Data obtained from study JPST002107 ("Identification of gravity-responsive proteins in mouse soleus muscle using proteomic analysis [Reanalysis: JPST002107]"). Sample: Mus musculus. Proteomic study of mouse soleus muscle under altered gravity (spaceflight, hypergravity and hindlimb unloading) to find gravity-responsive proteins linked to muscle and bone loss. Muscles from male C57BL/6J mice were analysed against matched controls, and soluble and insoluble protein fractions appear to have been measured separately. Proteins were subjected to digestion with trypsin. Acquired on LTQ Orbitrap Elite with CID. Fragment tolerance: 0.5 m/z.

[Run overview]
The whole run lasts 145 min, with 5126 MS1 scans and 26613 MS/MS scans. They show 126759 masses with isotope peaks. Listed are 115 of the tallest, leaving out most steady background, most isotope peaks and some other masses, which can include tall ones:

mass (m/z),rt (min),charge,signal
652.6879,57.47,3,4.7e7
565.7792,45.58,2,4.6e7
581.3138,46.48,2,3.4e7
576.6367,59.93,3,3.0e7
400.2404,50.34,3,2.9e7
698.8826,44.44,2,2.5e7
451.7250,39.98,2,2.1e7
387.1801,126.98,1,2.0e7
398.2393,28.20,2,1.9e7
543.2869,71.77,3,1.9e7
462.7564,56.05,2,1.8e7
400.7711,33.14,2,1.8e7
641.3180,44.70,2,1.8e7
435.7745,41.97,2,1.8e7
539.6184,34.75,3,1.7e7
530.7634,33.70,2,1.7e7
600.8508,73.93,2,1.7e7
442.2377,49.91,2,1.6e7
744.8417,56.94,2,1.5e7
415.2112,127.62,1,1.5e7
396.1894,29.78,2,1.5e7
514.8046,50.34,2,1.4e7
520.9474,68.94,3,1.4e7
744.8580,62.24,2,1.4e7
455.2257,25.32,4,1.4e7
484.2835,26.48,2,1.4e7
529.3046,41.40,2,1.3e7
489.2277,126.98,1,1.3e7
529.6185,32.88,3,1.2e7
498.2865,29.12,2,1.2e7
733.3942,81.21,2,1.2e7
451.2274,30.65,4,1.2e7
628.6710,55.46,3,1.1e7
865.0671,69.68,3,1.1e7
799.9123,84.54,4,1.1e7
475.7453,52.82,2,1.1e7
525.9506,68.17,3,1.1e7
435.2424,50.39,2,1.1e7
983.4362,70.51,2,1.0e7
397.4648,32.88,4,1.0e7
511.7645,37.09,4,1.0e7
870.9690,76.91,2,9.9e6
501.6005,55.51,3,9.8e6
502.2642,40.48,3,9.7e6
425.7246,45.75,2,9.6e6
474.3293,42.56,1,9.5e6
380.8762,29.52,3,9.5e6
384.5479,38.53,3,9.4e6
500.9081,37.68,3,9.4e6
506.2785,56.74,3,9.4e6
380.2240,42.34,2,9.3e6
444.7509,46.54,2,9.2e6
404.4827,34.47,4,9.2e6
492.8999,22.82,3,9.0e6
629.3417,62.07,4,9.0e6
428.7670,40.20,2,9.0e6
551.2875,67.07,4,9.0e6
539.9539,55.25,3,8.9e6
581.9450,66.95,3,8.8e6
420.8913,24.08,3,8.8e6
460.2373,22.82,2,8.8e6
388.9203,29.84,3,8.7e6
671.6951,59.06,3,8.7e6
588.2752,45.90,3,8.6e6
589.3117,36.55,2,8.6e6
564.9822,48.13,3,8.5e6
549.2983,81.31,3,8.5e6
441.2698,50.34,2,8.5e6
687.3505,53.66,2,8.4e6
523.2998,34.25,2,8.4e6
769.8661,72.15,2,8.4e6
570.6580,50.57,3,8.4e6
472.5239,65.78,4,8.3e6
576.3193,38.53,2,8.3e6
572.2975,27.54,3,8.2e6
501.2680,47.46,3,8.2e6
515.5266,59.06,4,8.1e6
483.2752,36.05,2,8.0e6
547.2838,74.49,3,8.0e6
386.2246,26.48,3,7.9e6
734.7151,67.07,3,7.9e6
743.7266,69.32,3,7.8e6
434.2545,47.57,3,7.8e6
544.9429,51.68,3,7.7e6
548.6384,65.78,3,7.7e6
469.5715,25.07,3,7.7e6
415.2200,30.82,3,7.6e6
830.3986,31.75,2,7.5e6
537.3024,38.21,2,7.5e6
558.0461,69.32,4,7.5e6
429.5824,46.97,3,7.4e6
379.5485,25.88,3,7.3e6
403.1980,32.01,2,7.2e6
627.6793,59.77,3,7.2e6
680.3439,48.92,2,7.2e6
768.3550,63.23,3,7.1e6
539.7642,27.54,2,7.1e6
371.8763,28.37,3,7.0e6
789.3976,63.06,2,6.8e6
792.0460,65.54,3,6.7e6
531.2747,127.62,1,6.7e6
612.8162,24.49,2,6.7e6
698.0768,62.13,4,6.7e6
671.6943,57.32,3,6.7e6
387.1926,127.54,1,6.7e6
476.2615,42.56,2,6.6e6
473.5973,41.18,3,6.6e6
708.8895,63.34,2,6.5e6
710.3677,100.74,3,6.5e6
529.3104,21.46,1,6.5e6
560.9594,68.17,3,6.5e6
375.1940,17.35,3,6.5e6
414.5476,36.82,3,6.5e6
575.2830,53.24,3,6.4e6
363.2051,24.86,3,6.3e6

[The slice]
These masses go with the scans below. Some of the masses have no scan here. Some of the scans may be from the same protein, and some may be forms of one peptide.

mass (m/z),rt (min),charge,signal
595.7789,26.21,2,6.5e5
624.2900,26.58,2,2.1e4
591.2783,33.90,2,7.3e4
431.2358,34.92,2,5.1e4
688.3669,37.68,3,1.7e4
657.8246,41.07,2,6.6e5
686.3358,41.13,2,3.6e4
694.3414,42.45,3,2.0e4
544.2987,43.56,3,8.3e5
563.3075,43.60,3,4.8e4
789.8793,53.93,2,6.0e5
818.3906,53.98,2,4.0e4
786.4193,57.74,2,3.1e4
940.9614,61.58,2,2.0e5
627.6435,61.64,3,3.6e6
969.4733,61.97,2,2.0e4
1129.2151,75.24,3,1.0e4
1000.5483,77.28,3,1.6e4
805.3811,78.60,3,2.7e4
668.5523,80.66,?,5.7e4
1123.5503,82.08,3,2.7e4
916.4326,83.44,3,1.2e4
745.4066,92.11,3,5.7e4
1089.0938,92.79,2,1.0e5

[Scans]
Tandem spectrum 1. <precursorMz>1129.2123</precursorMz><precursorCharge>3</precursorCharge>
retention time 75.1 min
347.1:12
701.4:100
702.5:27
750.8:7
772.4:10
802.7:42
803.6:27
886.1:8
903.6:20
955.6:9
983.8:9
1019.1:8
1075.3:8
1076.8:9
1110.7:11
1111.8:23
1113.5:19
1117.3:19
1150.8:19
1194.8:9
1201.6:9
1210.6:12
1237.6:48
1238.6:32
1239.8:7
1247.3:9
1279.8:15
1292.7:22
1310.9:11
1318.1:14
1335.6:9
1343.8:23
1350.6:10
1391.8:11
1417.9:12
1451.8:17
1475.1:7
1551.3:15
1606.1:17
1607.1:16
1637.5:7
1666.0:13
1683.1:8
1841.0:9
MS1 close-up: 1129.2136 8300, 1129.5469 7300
Peptide matches:
* SAVLISSKP[Oxidation]GC[Carbamidomethyl]FVAGADIN[Deamidated]MLSSC[Carbamidomethyl]TTPQEATR (confidence 50%)
* SAVLISSKPGC[Carbamidomethyl]FVAGADIN[Deamidated]M[Oxidation]LSSC[Carbamidomethyl]TTPQEATR (confidence 35%)
The fragments leave the site open.
Fragment assignments (best match): 701.4 -> y6 | 1237.6 -> y11 | 802.7 -> y7 | 1238.6 -> y11 isotope | 702.5 -> y6 isotope | 803.6 -> y7 isotope | 1292.7 -> b25^2+ | 903.6 -> y8 | 1150.8 -> y10 | 1451.8 -> y27^2+ | 347.1 -> y3 | 1391.8 -> b27^2+ | 1350.6 -> y12 | 772.4 -> b16-H2O^2+ | 1076.8 -> y30^3+ | 1075.3 -> b21^2+

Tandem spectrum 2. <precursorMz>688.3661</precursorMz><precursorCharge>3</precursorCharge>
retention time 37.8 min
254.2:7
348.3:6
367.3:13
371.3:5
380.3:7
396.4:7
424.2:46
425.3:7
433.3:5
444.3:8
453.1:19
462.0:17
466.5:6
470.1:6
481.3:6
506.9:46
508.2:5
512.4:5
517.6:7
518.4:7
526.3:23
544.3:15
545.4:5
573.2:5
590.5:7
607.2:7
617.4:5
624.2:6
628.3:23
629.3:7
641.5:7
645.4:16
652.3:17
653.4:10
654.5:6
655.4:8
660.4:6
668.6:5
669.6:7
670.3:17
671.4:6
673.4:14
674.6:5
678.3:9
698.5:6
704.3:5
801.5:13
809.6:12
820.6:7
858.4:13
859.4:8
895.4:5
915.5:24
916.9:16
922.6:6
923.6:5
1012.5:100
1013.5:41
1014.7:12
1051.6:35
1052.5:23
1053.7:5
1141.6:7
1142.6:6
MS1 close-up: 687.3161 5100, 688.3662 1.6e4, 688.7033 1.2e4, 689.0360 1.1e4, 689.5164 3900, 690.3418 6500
Peptide matches:
* [Carbamidomethyl]-RPIPC[Carbamidomethyl]KLEPGGGAEAQAVR (confidence 35%)
* RPIPC[Carbamidomethyl]K[Carbamidomethyl]LEPGGGAEAQAVR (confidence 35%)
The fragments leave the site open.
Fragment assignments (best match): 1012.5 -> y11 | 424.2 -> b3 | 506.9 -> y11^2+ | 1013.5 -> y11 isotope | 1051.6 -> b8 | 915.5 -> y10 | 628.3 -> y13^2+ | 1052.5 -> b8 isotope | 526.3 -> b8^2+ or y5-H2O | 462.0 -> b7^2+ or y14^3+ | 544.3 -> y5 | 673.4 -> y6 | 858.4 -> y9 | 801.5 -> y8 | 809.6 -> b6 | 859.4 -> y9 isotope | 655.4 -> y6-H2O | 1141.6 -> y12 | 425.3 -> b3 isotope | 820.6 -> y16^2+ | 1142.6 -> y12 isotope | 922.6 -> b7 | 660.4 -> b12^2+ | 895.4 -> b17^2+ | 545.4 -> y5 isotope | 674.6 -> y6 isotope

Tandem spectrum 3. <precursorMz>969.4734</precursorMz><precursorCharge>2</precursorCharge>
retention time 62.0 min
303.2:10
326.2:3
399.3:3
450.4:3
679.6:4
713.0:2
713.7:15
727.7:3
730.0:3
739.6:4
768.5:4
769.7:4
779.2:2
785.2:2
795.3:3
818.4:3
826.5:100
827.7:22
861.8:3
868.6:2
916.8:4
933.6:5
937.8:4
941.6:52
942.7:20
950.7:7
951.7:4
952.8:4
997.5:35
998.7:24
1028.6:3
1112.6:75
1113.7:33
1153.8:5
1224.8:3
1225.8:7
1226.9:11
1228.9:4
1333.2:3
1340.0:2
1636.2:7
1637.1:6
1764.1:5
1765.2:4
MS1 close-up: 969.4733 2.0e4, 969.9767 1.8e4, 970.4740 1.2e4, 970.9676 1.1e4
Peptide matches:
* AYTGREFD[Carbamidomethyl]DLPLAEQR (confidence 20%)
* [Carbamidomethyl]-AYTGREFDDLPLAEQR (confidence 10%)
The fragments leave the site open.
Fragment assignments (best match): 826.5 -> y7 | 1112.6 -> b9 | 941.6 -> y8 | 997.5 -> b8 | 1113.7 -> y9 | 998.7 -> b8 isotope | 827.7 -> y7 isotope | 942.7 -> y8 isotope | 713.7 -> y6 | 303.2 -> y2 | 1225.8 -> b10 | 1764.1 -> b15 | 1765.2 -> b15 isotope | 818.4 -> b14^2+

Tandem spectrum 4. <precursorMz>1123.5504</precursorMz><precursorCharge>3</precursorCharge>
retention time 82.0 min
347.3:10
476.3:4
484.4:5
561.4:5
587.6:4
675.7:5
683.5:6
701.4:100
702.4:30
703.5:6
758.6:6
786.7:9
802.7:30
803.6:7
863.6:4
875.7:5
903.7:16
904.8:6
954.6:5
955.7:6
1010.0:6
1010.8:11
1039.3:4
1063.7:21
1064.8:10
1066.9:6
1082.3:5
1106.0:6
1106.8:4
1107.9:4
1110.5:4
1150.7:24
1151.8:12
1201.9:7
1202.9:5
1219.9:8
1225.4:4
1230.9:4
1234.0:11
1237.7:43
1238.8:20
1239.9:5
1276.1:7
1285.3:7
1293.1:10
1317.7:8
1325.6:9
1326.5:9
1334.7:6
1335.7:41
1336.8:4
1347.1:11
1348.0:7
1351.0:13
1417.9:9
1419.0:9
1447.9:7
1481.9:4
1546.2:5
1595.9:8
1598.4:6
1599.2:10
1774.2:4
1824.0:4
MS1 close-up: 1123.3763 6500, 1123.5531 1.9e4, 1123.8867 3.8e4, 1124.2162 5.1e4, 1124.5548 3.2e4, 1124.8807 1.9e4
Peptide matches:
* SAVLISSKPGC[Carbamidomethyl]FVAGADINMLSSC[Carbamidomethyl]TTPQEATR (confidence 99%)
Fragment assignments: 701.4 -> y6 | 1237.7 -> y11 | 702.4 -> y6 isotope | 802.7 -> y7 | 1150.7 -> y10 | 1063.7 -> y9 | 1238.8 -> y11 isotope | 903.7 -> y8 | 1351.0 -> y12 | 1151.8 -> y10 isotope | 1234.0 -> b24^2+ | 1347.1 -> b13 or y25-H2O^2+ | 1064.8 -> y9 isotope | 347.3 -> y3 | 786.7 -> b8 | 1417.9 -> b14 | 1419.0 -> b14 isotope | 1595.9 -> y14 | 803.6 -> y7 isotope | 683.5 -> y6-H2O | 904.8 -> y8 isotope | 758.6 -> a8 | 1066.9 -> b21^2+ | 1546.2 -> b16 | 484.4 -> b5 | 1230.9 -> b12-NH3 | 1774.2 -> b18 | 1824.0 -> y16 | 1481.9 -> y13 | 476.3 -> y4 | 1110.5 -> b22^2+

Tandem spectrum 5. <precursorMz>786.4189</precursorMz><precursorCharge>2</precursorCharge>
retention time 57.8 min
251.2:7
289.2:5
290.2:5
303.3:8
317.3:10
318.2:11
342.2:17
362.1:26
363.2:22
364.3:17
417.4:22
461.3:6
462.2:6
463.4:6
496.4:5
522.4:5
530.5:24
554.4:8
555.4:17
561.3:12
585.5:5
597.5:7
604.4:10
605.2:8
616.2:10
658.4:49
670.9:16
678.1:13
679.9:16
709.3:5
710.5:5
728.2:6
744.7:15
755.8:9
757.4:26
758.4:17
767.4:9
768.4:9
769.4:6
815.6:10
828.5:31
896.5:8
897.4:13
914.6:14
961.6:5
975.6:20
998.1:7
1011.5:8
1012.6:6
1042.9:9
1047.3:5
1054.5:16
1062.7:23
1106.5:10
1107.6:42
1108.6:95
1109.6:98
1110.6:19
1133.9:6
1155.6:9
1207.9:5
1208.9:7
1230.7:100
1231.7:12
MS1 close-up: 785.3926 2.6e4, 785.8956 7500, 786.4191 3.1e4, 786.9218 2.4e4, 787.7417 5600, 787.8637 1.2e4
Peptide matches:
* VNQPASFAVQLNGAR (confidence 99%)
Fragment assignments: 1230.7 -> y12 | 658.4 -> y6 | 828.5 -> y8 | 757.4 -> y7 | 530.5 -> y5 | 1062.7 -> y10 | 417.4 -> y4 | 975.6 -> y9 | 342.2 -> b3 | 670.9 -> y13-H2O^2+ | 679.9 -> y13^2+ | 914.6 -> b9 | 897.4 -> b9-NH3 | 1231.7 -> y12 isotope | 616.2 -> y12^2+ | 815.6 -> b8 | 1155.6 -> b11 | 303.3 -> y3 | 896.5 -> b9-H2O | 597.5 -> b6

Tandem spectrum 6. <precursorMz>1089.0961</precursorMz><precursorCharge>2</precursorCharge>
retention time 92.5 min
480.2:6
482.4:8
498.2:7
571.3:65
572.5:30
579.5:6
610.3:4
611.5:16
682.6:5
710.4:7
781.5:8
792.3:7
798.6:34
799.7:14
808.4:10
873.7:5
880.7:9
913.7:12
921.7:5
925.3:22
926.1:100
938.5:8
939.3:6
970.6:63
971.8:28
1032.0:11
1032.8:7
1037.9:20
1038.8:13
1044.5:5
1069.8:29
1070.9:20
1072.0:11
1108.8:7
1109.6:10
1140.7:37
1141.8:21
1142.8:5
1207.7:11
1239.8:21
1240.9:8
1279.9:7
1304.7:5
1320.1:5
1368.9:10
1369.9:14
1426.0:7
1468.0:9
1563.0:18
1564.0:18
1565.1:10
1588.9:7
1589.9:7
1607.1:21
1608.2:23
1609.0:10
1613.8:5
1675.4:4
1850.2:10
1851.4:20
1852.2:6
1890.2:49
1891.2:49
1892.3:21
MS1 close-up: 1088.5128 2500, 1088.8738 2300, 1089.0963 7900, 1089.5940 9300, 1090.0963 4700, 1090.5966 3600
Peptide matches:
* DIVPGDIVEVAVGDKVPADIR (confidence 50%)
* DIVPGDIVEVAVGDKVPADLR (confidence 50%)
Leucine and isoleucine cannot be told apart here.
Fragment assignments (best match): 571.3 -> y5 or y11^2+ | 970.6 -> y9 | 1891.2 -> b19 isotope | 1890.2 -> b19 | 1140.7 -> y11 | 798.6 -> y7 | 1069.8 -> y10 | 971.8 -> y9 isotope | 1608.2 -> b16 isotope | 1141.8 -> y11 isotope | 1607.1 -> b16 | 1239.8 -> y12 | 1037.9 -> b10 | 1070.9 -> y10 isotope | 1564.0 -> y15-H2O isotope | 1563.0 -> y15-H2O | 611.5 -> y12-H2O^2+ | 799.7 -> y7 isotope | 1038.8 -> b10 isotope | 913.7 -> y8 | 1207.7 -> b12 | 1032.0 -> y20^2+ | 1850.2 -> y18 | 1368.9 -> y13 | 1468.0 -> y14 | 482.4 -> b5 | 1240.9 -> y12 isotope | 938.5 -> b9 | 710.4 -> b7 | 1108.8 -> b11 | 1588.9 -> b16-H2O | 579.5 -> b6-H2O | 682.6 -> a7 | 921.7 -> b9-NH3

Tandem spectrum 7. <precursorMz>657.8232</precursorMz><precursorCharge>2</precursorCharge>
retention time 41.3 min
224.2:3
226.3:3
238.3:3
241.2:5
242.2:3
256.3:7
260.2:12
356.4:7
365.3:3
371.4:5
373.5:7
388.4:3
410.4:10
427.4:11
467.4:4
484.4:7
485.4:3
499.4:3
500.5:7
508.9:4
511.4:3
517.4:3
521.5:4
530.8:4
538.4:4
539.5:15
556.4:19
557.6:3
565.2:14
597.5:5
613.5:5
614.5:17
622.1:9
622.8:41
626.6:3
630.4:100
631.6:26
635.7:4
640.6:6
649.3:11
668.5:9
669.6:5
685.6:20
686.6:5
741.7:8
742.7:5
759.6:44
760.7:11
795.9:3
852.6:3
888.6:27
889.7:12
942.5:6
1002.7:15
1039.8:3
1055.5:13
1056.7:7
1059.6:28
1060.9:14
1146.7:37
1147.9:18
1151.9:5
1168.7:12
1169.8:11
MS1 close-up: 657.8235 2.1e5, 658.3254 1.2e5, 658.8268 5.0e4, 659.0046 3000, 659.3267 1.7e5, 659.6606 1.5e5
Peptide matches:
* APSGNEEPC[Carbamidomethyl]LLK (confidence 99%)
Fragment assignments: 630.4 -> y5 | 759.6 -> y6 | 1146.7 -> y10 | 1059.6 -> y9 | 888.6 -> y7 | 631.6 -> y5 isotope | 685.6 -> b7 | 556.4 -> b6 | 1147.9 -> y10 isotope | 1002.7 -> y8 | 539.5 -> b6-NH3 | 1055.5 -> b10 | 889.7 -> y7 isotope | 1168.7 -> b11 | 260.2 -> y2 | 649.3 -> p-H2O^2+ | 427.4 -> b5 | 1169.8 -> b11 isotope | 760.7 -> y6 isotope | 410.4 -> b5-NH3 | 668.5 -> b7-NH3 | 373.5 -> y3 | 356.4 -> y3-NH3 | 256.3 -> b3 | 942.5 -> b9 | 686.6 -> b7 isotope | 538.4 -> b6-H2O | 238.3 -> b3-H2O

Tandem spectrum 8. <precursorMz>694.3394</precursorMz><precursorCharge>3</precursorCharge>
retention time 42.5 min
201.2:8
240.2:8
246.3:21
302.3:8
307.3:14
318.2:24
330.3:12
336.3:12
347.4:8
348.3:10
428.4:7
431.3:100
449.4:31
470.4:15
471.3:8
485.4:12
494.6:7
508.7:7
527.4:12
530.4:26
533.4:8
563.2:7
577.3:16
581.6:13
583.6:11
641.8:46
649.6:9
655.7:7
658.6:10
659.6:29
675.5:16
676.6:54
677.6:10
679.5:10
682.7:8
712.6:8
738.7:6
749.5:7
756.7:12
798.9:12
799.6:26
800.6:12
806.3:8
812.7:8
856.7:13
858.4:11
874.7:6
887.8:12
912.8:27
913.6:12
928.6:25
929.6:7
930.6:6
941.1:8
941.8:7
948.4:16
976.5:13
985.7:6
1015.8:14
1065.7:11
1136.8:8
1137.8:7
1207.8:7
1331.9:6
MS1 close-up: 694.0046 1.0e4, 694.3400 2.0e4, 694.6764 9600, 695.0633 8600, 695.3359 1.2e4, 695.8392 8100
Peptide matches:
* K[Carboxymethyl]ALDSTTVAAHESEIYC[Carbamidomethyl]K (confidence 35%)
Fragment assignments: 676.6 -> b13-H2O^2+ | 641.8 -> b12^2+ | 912.8 -> y16^2+ | 799.6 -> y6 | 928.6 -> y7 | 948.4 -> y17^2+ | 577.3 -> b11^2+ | 470.4 -> y3 | 307.3 -> y2 | 800.6 -> y6 isotope | 798.9 -> y14^2+ | 1065.7 -> y8 | 583.6 -> y4 | 712.6 -> y5 | 240.2 -> b2-H2O | 533.4 -> y8^2+ | 1207.8 -> y10 | 428.4 -> b12^3+ | 929.6 -> y7 isotope | 874.7 -> b8

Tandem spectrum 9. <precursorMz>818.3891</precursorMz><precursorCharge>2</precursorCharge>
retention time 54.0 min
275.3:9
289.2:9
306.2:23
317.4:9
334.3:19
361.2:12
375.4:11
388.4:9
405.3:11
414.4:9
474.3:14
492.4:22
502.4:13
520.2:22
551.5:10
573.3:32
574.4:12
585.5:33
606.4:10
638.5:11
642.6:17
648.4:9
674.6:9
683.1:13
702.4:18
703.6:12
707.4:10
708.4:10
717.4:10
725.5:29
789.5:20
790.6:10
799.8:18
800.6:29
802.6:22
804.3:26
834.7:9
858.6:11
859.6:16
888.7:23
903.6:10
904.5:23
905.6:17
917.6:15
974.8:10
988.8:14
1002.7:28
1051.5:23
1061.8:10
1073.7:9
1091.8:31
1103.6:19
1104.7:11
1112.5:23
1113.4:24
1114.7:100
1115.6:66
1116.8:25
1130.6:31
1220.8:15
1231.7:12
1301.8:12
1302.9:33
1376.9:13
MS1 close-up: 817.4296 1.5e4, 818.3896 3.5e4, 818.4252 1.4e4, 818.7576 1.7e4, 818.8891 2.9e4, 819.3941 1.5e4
Peptide matches:
* [Carbamidomethyl]-LYAQDADGC[Carbamidomethyl]PIDIK (confidence 70%)
Fragment assignments: 585.5 -> y5 | 1302.9 -> y12 | 1130.6 -> b10-H2O | 1051.5 -> b9 | 306.2 -> a2 | 802.6 -> y7 | 1103.6 -> y10 | 334.3 -> b2 | 702.4 -> b6-NH3 | 917.6 -> y8 | 1231.7 -> y11 | 1104.7 -> y10 isotope | 405.3 -> b3 | 375.4 -> y3 | 648.4 -> b5

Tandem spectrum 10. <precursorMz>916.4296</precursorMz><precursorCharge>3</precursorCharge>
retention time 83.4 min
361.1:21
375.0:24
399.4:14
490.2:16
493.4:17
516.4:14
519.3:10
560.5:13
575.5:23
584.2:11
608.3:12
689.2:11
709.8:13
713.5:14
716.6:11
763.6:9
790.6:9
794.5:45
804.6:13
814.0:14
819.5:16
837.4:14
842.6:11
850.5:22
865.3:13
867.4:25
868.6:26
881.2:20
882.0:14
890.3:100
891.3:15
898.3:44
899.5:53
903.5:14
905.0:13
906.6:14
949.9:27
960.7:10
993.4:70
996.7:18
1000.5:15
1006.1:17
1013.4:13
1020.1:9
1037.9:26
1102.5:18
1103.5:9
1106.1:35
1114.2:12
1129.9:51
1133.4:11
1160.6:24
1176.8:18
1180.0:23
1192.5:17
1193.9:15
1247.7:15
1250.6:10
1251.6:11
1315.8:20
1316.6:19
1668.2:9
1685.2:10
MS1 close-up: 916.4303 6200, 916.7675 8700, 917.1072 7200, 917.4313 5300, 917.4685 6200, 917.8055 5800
Peptide matches:
* [Carbamyl]-STEEC[Carbamidomethyl]LSYFGVSETTGLTPDQVKR (confidence 40%)
Fragment assignments: 993.4 -> y18^2+ | 1129.9 -> y20^2+ | 794.5 -> y15^2+ | 949.9 -> y17^2+ | 1160.6 -> b9 | 850.5 -> b7 | 361.1 -> b3 | 996.7 -> y9-NH3 | 490.2 -> b4 | 1013.4 -> b8 | 716.6 -> y13^2+ | 763.6 -> b6

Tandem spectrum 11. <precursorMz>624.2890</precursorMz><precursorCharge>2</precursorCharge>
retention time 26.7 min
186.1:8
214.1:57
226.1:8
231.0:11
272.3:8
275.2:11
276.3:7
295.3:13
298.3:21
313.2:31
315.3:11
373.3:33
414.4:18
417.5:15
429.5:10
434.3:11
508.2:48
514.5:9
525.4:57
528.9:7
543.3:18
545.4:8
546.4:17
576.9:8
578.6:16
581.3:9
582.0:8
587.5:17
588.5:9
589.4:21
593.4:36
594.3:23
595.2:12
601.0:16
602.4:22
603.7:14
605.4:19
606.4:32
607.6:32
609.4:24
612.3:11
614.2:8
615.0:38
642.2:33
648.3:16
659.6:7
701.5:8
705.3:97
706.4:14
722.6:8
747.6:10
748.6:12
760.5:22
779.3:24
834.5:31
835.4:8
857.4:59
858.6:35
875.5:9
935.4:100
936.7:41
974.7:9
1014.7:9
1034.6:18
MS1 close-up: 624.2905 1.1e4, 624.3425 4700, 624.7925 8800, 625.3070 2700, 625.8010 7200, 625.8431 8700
Peptide matches:
* [Carbamidomethyl]-VGVTEGC[Carbamidomethyl]DPTR (confidence 85%)
Fragment assignments: 935.4 -> y8 | 705.3 -> y6 | 857.4 -> b8-H2O | 525.4 -> b5-H2O | 214.1 -> b2 | 615.0 -> p-H2O^2+ | 373.3 -> y3 | 313.2 -> b3 | 834.5 -> y7 | 760.5 -> b7 | 1034.6 -> y9 | 414.4 -> b4 | 543.3 -> b5 | 546.4 -> y10^2+ | 648.3 -> y5 | 706.4 -> y6 isotope | 295.3 -> b3-H2O | 875.5 -> b8 | 186.1 -> a2 | 835.4 -> y7 isotope

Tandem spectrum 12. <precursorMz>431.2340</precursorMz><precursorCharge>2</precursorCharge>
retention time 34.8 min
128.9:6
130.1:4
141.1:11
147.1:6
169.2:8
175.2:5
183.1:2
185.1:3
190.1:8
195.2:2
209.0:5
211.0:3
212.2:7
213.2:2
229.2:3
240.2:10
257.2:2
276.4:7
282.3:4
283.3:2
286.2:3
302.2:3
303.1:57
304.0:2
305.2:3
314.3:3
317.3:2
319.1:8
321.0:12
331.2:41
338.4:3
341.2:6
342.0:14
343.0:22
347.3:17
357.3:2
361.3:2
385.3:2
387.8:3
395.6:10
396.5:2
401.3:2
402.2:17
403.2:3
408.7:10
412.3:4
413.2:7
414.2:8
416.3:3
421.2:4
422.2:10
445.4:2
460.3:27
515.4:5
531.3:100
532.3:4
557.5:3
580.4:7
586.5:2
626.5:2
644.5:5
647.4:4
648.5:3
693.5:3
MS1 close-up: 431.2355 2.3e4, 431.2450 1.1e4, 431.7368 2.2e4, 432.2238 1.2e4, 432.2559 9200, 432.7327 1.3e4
Peptide matches:
* [Carbamidomethyl]-C[Carbamidomethyl]LALATR (confidence 90%)
Fragment assignments: 531.3 -> y5 | 303.1 -> a2 | 331.2 -> b2 | 460.3 -> y4 | 402.2 -> b3 | 347.3 -> y3 | 422.2 -> p-H2O^2+ | 190.1 -> a1 | 276.4 -> y2 | 644.5 -> y6 | 515.4 -> b4 | 175.2 -> y1 | 532.3 -> y5 isotope | 403.2 -> b3 isotope | 626.5 -> y6-H2O | 586.5 -> b5

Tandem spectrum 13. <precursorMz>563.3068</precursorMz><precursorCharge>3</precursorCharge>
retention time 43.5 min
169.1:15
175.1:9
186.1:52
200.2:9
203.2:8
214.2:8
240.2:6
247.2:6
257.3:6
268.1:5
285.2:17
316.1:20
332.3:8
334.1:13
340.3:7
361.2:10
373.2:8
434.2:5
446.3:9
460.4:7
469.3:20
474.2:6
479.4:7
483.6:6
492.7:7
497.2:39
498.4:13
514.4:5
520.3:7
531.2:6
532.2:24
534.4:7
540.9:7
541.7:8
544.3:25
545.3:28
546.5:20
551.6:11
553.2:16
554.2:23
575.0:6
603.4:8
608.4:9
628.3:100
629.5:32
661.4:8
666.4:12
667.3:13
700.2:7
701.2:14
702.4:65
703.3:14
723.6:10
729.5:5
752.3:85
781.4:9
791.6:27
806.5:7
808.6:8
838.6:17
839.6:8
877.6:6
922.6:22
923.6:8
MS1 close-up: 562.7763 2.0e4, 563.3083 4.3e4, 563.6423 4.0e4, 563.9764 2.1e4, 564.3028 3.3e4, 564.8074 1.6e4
Peptide matches:
* ANVAKPGLVDDFEK[Carbamidomethyl]K (confidence 55%)
* ANVAKPGLVDDFE[Carbamidomethyl]KK (confidence 5%)
The fragments leave the site open.
Fragment assignments (best match): 752.3 -> y13^2+ | 702.4 -> y12^2+ | 186.1 -> b2 | 554.2 -> y9^2+ | 469.3 -> y7^2+ | 285.2 -> b3 | 838.6 -> y6 | 169.1 -> b2-NH3 | 667.3 -> y11^2+ | 723.6 -> y5 | 608.4 -> y4 | 839.6 -> y6 isotope | 332.3 -> y2 | 540.9 -> b11^2+ | 483.6 -> b10^2+ | 257.3 -> a3 | 268.1 -> b3-NH3

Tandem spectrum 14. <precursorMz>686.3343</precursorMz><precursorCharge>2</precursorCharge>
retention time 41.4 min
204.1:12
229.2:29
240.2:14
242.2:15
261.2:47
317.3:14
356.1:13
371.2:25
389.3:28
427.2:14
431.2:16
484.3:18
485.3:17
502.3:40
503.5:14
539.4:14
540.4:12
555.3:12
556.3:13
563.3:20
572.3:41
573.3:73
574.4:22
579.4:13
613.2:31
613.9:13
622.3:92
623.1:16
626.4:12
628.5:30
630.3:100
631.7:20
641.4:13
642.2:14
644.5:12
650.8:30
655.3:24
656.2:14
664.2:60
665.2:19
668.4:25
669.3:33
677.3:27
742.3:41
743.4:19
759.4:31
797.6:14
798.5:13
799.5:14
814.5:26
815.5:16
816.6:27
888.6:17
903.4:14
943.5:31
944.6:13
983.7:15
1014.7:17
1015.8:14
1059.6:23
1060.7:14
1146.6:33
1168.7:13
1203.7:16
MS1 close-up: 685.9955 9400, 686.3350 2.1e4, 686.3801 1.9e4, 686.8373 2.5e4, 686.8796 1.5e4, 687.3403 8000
Against scan 7, this peptide measures about 57.02 Da heavier. Recurring here: that scan's y5, y6, y7, y9 and y10. Moved by the same mass: scan 7's b5 to 484.3, b6 to 613.2, b7 to 742.3.
Peptide matches:
* [Carbamidomethyl]-APSGNEEPC[Carbamidomethyl]LLK (confidence 70%)
Fragment assignments: 630.3 -> y5 | 622.3 -> y11^2+ | 742.3 -> b7 | 1146.6 -> y10 | 613.2 -> b6 | 759.4 -> y6 | 677.3 -> p-H2O^2+ | 1059.6 -> y9 | 743.4 -> b7 isotope | 484.3 -> b5 | 888.6 -> y7 | 242.2 -> y2-H2O | 1060.7 -> y9 isotope

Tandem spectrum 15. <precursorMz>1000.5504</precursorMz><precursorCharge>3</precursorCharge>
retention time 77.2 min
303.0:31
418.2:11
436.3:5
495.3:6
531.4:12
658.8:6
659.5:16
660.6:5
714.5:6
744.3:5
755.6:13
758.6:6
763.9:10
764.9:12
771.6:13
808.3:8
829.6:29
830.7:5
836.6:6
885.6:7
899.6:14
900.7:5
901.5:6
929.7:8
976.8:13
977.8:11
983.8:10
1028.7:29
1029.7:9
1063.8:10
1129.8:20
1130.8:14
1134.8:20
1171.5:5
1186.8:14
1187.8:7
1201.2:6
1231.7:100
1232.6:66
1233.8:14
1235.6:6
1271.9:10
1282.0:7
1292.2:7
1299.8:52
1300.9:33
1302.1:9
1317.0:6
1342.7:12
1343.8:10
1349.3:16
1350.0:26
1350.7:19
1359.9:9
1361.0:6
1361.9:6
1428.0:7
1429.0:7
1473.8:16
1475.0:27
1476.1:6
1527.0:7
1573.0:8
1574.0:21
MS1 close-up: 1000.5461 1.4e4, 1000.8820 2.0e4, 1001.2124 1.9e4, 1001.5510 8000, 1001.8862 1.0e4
Peptide matches:
* RLTVTSLQETGLKVNQPASFAVQLN[Deamidated]GAR (confidence 95%)
Fragment assignments: 1231.7 -> y12 | 1232.6 -> y12 isotope | 1299.8 -> b12 | 1300.9 -> b12 isotope | 303.0 -> y3 | 1028.7 -> b9 | 829.6 -> y8 | 1134.8 -> y11 | 1129.8 -> b10 | 1349.3 -> b25^2+ | 1473.8 -> y14 | 659.5 -> y6 | 1186.8 -> b11 | 899.6 -> b8 | 1130.8 -> b10 isotope | 976.8 -> y9 | 771.6 -> b7 | 1342.7 -> y13-NH3 | 531.4 -> y5 | 418.2 -> y4 | 763.9 -> b14^2+ | 1343.8 -> y13-NH3 isotope | 1063.8 -> y10 | 1029.7 -> b9 isotope | 1359.9 -> y13 | 1573.0 -> y15 | 1527.0 -> b14 | 1187.8 -> b11 isotope | 1428.0 -> b13 | 1429.0 -> b13 isotope | 1292.2 -> b24^2+ | 714.5 -> b13^2+ | 1361.0 -> y13 isotope | 1235.6 -> b23^2+ | 758.6 -> y7 | 830.7 -> y8 isotope | 660.6 -> y6 isotope | 900.7 -> b8 isotope

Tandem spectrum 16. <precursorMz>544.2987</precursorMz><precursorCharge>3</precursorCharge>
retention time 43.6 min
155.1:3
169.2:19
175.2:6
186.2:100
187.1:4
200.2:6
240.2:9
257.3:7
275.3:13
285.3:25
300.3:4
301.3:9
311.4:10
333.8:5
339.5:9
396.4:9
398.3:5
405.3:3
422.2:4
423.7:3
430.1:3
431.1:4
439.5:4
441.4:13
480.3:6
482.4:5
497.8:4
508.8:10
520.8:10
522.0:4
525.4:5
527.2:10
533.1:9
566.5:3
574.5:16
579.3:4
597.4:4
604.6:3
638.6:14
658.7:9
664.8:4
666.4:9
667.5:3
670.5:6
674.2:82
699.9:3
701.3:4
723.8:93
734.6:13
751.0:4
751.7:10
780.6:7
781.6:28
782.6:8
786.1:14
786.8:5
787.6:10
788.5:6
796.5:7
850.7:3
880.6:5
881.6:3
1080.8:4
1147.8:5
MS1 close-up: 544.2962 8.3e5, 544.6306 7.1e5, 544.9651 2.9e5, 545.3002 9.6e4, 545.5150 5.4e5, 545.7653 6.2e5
Peptide matches:
* ANVAKPGLVDDFEKK (confidence 99%)
Fragment assignments: 186.2 -> b2 | 723.8 -> y13^2+ | 674.2 -> y12^2+ | 781.6 -> y6 | 285.3 -> b3 | 169.2 -> b2-NH3 | 574.5 -> y10^2+ | 638.6 -> y11^2+ or b7 | 275.3 -> y2 | 751.7 -> b8 | 520.8 -> y14^3+ | 666.4 -> y5 | 782.6 -> y6 isotope | 780.6 -> y14^2+ | 333.8 -> y5^2+ | 1147.8 -> y10 | 880.6 -> y7 | 881.6 -> y7 isotope | 850.7 -> b9 | 667.5 -> y5 isotope

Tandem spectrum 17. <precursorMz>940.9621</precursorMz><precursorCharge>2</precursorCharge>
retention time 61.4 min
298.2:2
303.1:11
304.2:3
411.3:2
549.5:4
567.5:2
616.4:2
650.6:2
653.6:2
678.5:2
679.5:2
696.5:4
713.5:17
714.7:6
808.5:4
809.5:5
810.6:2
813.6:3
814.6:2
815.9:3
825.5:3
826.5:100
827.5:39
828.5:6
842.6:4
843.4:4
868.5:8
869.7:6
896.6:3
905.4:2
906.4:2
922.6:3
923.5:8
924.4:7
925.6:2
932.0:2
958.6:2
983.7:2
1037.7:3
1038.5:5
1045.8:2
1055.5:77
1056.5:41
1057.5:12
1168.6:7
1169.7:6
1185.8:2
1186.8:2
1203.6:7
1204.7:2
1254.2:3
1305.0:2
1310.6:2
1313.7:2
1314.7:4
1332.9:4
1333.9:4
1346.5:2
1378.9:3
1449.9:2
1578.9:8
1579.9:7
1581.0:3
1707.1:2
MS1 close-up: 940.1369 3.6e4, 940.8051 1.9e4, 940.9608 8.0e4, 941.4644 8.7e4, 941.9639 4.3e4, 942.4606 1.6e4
Peptide matches:
* AYTGREFDDLPLAEQR (confidence 99%)
Fragment assignments: 826.5 -> y7 | 1055.5 -> b9 | 827.5 -> y7 isotope | 713.5 -> y6 | 303.1 -> y2 | 923.5 -> b8-NH3 | 1578.9 -> b14 | 1579.9 -> b14 isotope | 1168.6 -> b10 | 1203.6 -> y10 | 1169.7 -> b10 isotope | 809.5 -> y7-NH3 | 549.5 -> b5 | 1314.7 -> y11-H2O | 696.5 -> y6-NH3 | 896.6 -> y15-H2O^2+ | 922.6 -> b8-H2O | 825.5 -> b7 | 678.5 -> b6 | 616.4 -> y5 | 1204.7 -> y10 isotope | 810.6 -> y7-NH3 isotope

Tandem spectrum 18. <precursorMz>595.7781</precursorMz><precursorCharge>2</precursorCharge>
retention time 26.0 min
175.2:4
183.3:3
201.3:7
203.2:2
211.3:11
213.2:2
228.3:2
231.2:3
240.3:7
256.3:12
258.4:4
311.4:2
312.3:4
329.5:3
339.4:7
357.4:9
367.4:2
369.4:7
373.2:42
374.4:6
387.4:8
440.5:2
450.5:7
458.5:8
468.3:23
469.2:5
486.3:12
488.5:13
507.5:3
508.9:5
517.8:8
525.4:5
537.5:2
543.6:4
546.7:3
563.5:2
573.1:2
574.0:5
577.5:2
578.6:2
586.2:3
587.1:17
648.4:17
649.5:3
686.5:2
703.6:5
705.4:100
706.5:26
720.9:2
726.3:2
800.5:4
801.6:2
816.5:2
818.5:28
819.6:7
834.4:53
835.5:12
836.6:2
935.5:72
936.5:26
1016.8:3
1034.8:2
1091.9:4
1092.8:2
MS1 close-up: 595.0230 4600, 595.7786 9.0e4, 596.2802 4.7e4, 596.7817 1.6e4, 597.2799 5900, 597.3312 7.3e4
Against scan 11, this peptide measures about 57.02 Da lighter. Recurring here: scan 11's y3, y5, y6, y7 and y8. Moved by the same mass, divided by the ion's charge: scan 11's b3 to 256.3, b4 to 357.4, b5 to 486.3, b8 to 818.5, y10^2+ to 517.8 (y9^2+ here).
Peptide matches:
* VGVTEGC[Carbamidomethyl]DPTR (confidence 99%)
Fragment assignments: 705.4 -> y6 | 935.5 -> y8 | 834.4 -> y7 | 373.2 -> y3 | 818.5 -> b8 | 706.5 -> y6 isotope | 936.5 -> y8 isotope | 468.3 -> y8^2+ or b5-H2O | 587.1 -> p-H2O^2+ | 648.4 -> y5 | 488.5 -> y4 | 486.3 -> b5 | 835.5 -> y7 isotope | 256.3 -> b3 | 357.4 -> b4 | 517.8 -> y9^2+ | 819.6 -> b8 isotope | 339.4 -> b4-H2O | 374.4 -> y3 isotope | 525.4 -> b6-H2O | 800.5 -> b8-H2O | 175.2 -> y1 | 258.4 -> y2-H2O | 649.5 -> y5 isotope | 816.5 -> y7-H2O | 801.6 -> b8-H2O isotope | 228.3 -> a3

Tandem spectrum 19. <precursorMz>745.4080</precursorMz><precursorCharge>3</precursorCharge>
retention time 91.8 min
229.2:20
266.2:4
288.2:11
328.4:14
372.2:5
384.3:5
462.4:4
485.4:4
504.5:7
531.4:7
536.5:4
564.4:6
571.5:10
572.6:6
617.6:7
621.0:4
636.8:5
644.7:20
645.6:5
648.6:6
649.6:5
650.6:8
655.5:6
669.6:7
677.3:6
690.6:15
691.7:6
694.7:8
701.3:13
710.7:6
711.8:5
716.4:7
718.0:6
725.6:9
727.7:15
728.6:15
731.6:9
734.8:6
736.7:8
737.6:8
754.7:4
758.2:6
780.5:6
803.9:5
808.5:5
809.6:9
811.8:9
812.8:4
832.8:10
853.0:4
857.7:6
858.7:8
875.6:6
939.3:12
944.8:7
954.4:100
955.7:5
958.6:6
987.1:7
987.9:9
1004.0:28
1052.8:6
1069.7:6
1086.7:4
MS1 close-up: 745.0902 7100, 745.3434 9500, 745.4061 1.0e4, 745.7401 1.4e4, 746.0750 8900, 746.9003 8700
Peptide matches:
* DIVPGDIVEVAVGDKVPAD[Carbamidomethyl]IR (confidence 25%)
* DIVPGDIVEVAVGDKVPAD[Carbamidomethyl]LR (confidence 15%)
* DIVPGDIVEVAVGDK[Carbamidomethyl]VPADIR (confidence 10%)
* DIVPGDIVE[Carbamidomethyl]VAVGDKVPADIR (confidence 10%)
Fragment assignments (best match): 954.4 -> y18^2+ | 1004.0 -> y19^2+ | 229.2 -> b2 | 690.6 -> b14^2+ | 727.7 -> y6 | 328.4 -> b3 | 288.2 -> y2 | 809.6 -> b8 | 531.4 -> y4

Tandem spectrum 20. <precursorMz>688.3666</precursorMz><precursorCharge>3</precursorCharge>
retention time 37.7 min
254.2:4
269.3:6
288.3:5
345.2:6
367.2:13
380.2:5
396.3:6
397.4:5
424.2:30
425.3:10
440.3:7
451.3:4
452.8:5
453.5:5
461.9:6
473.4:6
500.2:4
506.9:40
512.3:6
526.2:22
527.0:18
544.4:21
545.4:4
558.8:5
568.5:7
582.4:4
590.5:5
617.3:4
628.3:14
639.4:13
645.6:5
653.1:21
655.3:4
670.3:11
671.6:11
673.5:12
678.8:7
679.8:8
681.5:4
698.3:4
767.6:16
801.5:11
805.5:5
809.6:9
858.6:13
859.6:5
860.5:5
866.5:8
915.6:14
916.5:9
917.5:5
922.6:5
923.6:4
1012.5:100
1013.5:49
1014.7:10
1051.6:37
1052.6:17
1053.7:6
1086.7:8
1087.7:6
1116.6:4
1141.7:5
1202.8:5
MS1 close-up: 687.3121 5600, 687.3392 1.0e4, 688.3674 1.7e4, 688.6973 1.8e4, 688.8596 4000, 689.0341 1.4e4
Peptide matches:
* [Carbamidomethyl]-RPIPC[Carbamidomethyl]KLEPGGGAEAQAVR (confidence 55%)
* RPIPC[Carbamidomethyl]K[Carbamidomethyl]LEPGGGAEAQAVR (confidence 10%)
The fragments leave the site open.
Fragment assignments (best match): 1012.5 -> y11 | 1013.5 -> y11 isotope | 506.9 -> y11^2+ | 1051.6 -> b8 | 424.2 -> b3 | 544.4 -> y5 | 1052.6 -> b8 isotope | 915.6 -> y10 | 628.3 -> y13^2+ | 858.6 -> y9 | 673.5 -> y6 | 801.5 -> y8 | 425.3 -> b3 isotope | 809.6 -> b6 | 916.5 -> y10 isotope | 396.3 -> a3 | 345.2 -> y3 | 473.4 -> y4 | 922.6 -> b7 | 859.6 -> y9 isotope | 1141.7 -> y12 | 681.5 -> b5 | 545.4 -> y5 isotope

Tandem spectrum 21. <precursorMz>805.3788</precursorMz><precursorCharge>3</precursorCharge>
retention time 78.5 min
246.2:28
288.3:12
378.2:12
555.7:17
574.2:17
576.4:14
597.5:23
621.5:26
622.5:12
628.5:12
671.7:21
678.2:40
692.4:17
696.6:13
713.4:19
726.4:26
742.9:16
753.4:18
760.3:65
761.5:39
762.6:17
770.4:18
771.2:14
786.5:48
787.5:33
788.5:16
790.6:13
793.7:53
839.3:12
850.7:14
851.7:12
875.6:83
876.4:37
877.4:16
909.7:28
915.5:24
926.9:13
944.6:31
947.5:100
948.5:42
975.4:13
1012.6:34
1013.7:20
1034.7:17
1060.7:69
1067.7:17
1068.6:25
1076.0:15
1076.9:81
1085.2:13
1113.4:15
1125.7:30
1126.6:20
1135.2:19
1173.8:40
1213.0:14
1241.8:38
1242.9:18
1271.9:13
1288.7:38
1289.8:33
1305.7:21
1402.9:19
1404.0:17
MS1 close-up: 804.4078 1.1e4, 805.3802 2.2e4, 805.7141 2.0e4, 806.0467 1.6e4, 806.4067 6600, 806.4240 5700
Peptide matches:
* [Carbamyl]-GEAVRDFEIIDNHDYSYTVK (confidence 65%)
Fragment assignments: 947.5 -> b8 | 875.6 -> y7 | 1060.7 -> b9 | 760.3 -> y6 | 948.5 -> b8 isotope | 1173.8 -> b10 | 678.2 -> y11^2+ | 761.5 -> y6 isotope | 1288.7 -> b11 | 1241.8 -> y10 | 876.4 -> y7 isotope | 1012.6 -> y8 | 1289.8 -> b11 isotope | 1125.7 -> b19-H2O^2+ | 246.2 -> y2 | 909.7 -> b15^2+ | 621.5 -> y10^2+ | 597.5 -> y5 | 1013.7 -> y8 isotope | 1402.9 -> b12 | 1242.9 -> y10 isotope | 770.4 -> b13^2+ | 1404.0 -> b12 isotope | 1034.7 -> b17^2+ | 1085.2 -> b18^2+

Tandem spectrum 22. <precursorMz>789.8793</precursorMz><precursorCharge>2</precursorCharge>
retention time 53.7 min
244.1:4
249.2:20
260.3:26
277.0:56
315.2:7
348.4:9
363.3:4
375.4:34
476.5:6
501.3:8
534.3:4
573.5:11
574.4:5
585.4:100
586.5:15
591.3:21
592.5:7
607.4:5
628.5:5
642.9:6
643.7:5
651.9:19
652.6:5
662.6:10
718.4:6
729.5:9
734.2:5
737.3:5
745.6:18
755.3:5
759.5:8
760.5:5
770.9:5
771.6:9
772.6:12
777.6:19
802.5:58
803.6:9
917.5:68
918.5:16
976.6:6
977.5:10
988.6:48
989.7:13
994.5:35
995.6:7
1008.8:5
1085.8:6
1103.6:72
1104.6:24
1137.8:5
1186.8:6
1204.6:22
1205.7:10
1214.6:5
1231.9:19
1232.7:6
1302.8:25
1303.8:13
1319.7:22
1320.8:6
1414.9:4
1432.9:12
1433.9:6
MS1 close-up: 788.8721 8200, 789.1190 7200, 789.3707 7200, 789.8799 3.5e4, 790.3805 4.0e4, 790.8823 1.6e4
Peptide matches:
* LYAQDADGC[Carbamidomethyl]PIDIK (confidence 99%)
Fragment assignments: 585.4 -> y5 | 1103.6 -> y10 | 917.5 -> y8 | 802.5 -> y7 | 277.0 -> b2 | 988.6 -> y9 | 994.5 -> b9 | 375.4 -> y3 | 260.3 -> y2 | 1302.8 -> y12 | 1104.6 -> y10 isotope | 1204.6 -> b11 | 1319.7 -> b12 | 591.3 -> b5 | 249.2 -> a2 | 777.6 -> b7 | 1231.9 -> y11 | 651.9 -> y12^2+ | 745.6 -> y6 | 918.5 -> y8 isotope | 586.5 -> y5 isotope | 1303.8 -> y12 isotope | 989.7 -> y9 isotope | 1432.9 -> b13 | 573.5 -> b5-H2O | 977.5 -> b9-NH3 | 662.6 -> b6 | 1205.7 -> b11 isotope | 803.6 -> y7 isotope | 348.4 -> b3 | 759.5 -> b7-H2O | 592.5 -> b5 isotope | 995.6 -> b9 isotope | 1320.8 -> b12 isotope | 976.6 -> b9-H2O | 642.9 -> y12-H2O^2+ | 1232.7 -> y11 isotope | 476.5 -> b4 | 1433.9 -> b13 isotope | 1085.8 -> y10-H2O | 1186.8 -> b11-H2O | 1214.6 -> y11-NH3 | 607.4 -> y11-H2O^2+

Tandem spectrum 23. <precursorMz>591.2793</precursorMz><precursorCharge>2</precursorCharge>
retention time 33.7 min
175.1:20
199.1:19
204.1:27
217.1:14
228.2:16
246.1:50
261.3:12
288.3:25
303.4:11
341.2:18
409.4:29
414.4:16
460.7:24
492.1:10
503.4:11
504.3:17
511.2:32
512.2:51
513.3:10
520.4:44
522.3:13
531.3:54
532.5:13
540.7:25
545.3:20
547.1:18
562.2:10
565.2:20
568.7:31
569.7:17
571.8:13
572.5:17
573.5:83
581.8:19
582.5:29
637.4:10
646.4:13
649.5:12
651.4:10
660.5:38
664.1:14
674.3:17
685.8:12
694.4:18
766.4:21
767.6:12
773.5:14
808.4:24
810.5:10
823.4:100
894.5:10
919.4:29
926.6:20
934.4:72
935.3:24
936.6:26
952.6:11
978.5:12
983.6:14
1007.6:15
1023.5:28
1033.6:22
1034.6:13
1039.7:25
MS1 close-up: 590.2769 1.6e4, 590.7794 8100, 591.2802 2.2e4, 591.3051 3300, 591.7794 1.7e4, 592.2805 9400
Peptide matches:
* [Carbamidomethyl]-TPC[Carbamidomethyl]EEVYVK (confidence 40%)
* TPC[Carbamidomethyl]E[Carbamidomethyl]EVYVK (confidence 25%)
* AASEYENEIR (confidence 10%)
* TPC[Carbamidomethyl]EE[Carbamidomethyl]VYVK (confidence 5%)
Fragment assignments (best match): 512.2 -> y8^2+ | 246.1 -> y2 | 409.4 -> y3 | 582.5 -> p-H2O^2+ | 1023.5 -> y8 | 766.4 -> y6 | 926.6 -> y7 | 545.3 -> b4 | 674.3 -> b5 | 228.2 -> a2 or y2-H2O | 767.6 -> y6 isotope | 637.4 -> y5

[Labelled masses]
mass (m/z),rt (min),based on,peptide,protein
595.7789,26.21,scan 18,VGVTEGC[Carbamidomethyl]DPTR,Flnc
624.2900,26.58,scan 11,[Carbamidomethyl]-VGVTEGC[Carbamidomethyl]DPTR,Flnc
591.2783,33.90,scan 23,[Carbamidomethyl]-TPC[Carbamidomethyl]EEVYVK (only a guess),"Flnc, if the peptide is right"
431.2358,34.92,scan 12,[Carbamidomethyl]-C[Carbamidomethyl]LALATR,Atp2a1 (or a close relative)
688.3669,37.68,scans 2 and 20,[Carbamidomethyl]-RPIPC[Carbamidomethyl]KLEPGGGAEAQAVR (uncertain),"Flnc, if the peptide is right"
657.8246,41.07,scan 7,APSGNEEPC[Carbamidomethyl]LLK,Flnc
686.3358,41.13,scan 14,[Carbamidomethyl]-APSGNEEPC[Carbamidomethyl]LLK (uncertain),"Flnc, if the peptide is right"
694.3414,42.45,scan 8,K[Carboxymethyl]ALDSTTVAAHESEIYC[Carbamidomethyl]K (only a guess),"Csrp3, if the peptide is right"
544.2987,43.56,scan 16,ANVAKPGLVDDFEKK,Atp5pd
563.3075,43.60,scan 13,ANVAKPGLVDDFEK[Carbamidomethyl]K (uncertain),"Atp5pd, if the peptide is right"
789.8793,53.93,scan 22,LYAQDADGC[Carbamidomethyl]PIDIK,Flnc
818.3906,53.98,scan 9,[Carbamidomethyl]-LYAQDADGC[Carbamidomethyl]PIDIK (uncertain),"Flnc, if the peptide is right"
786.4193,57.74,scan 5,VNQPASFAVQLNGAR,Flnc
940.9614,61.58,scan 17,AYTGREFDDLPLAEQR,Atp2a1
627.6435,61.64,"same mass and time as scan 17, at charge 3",AYTGREFDDLPLAEQR,Atp2a1
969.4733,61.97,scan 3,AYTGREFD[Carbamidomethyl]DLPLAEQR (only a guess),"Atp2a1, if the peptide is right"
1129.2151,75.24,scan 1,SAVLISSKP[Oxidation]GC[Carbamidomethyl]FVAGADIN[Deamidated]MLSSC[Carbamidomethyl]TTPQEATR (site uncertain),Hadha
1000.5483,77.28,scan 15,RLTVTSLQETGLKVNQPASFAVQLN[Deamidated]GAR,Flnc
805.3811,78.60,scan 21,[Carbamyl]-GEAVRDFEIIDNHDYSYTVK (uncertain),"Flnc, if the peptide is right"
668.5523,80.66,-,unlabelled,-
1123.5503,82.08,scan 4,SAVLISSKPGC[Carbamidomethyl]FVAGADINMLSSC[Carbamidomethyl]TTPQEATR,Hadha
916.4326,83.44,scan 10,[Carbamyl]-STEEC[Carbamidomethyl]LSYFGVSETTGLTPDQVKR (only a guess),"Atp2a1, if the peptide is right"
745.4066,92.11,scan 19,DIVPGDIVEVAVGDKVPAD[Carbamidomethyl]IR (only a guess),"Atp2a1 (or a close relative), if the peptide is right"
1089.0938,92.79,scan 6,DIVPGDIVEVAVGDKVPADIR (I or L uncertain),Atp2a1 (or a close relative)

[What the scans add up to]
- Scans 5, 7, 11, 15, 18 and 22: 5 peptides of Filamin-C (Flnc, Q8VHX6). These scans cover residues 705-718, 1343-1353, 1984-1995 and 2411-2438 of its 2726 residues. Scans 2, 9, 14, 20, 21 and 23 may belong here too.
- Scans 6, 12 and 17: 3 peptides of Sarcoplasmic/endoplasmic reticulum calcium ATPase 1 (Atp2a1, Q8R429). These scans cover residues 144-164, 561-567 and 652-667 of its 994 residues. 2 of the peptides could also come from a close relative. Scans 3, 10 and 19 may belong here too.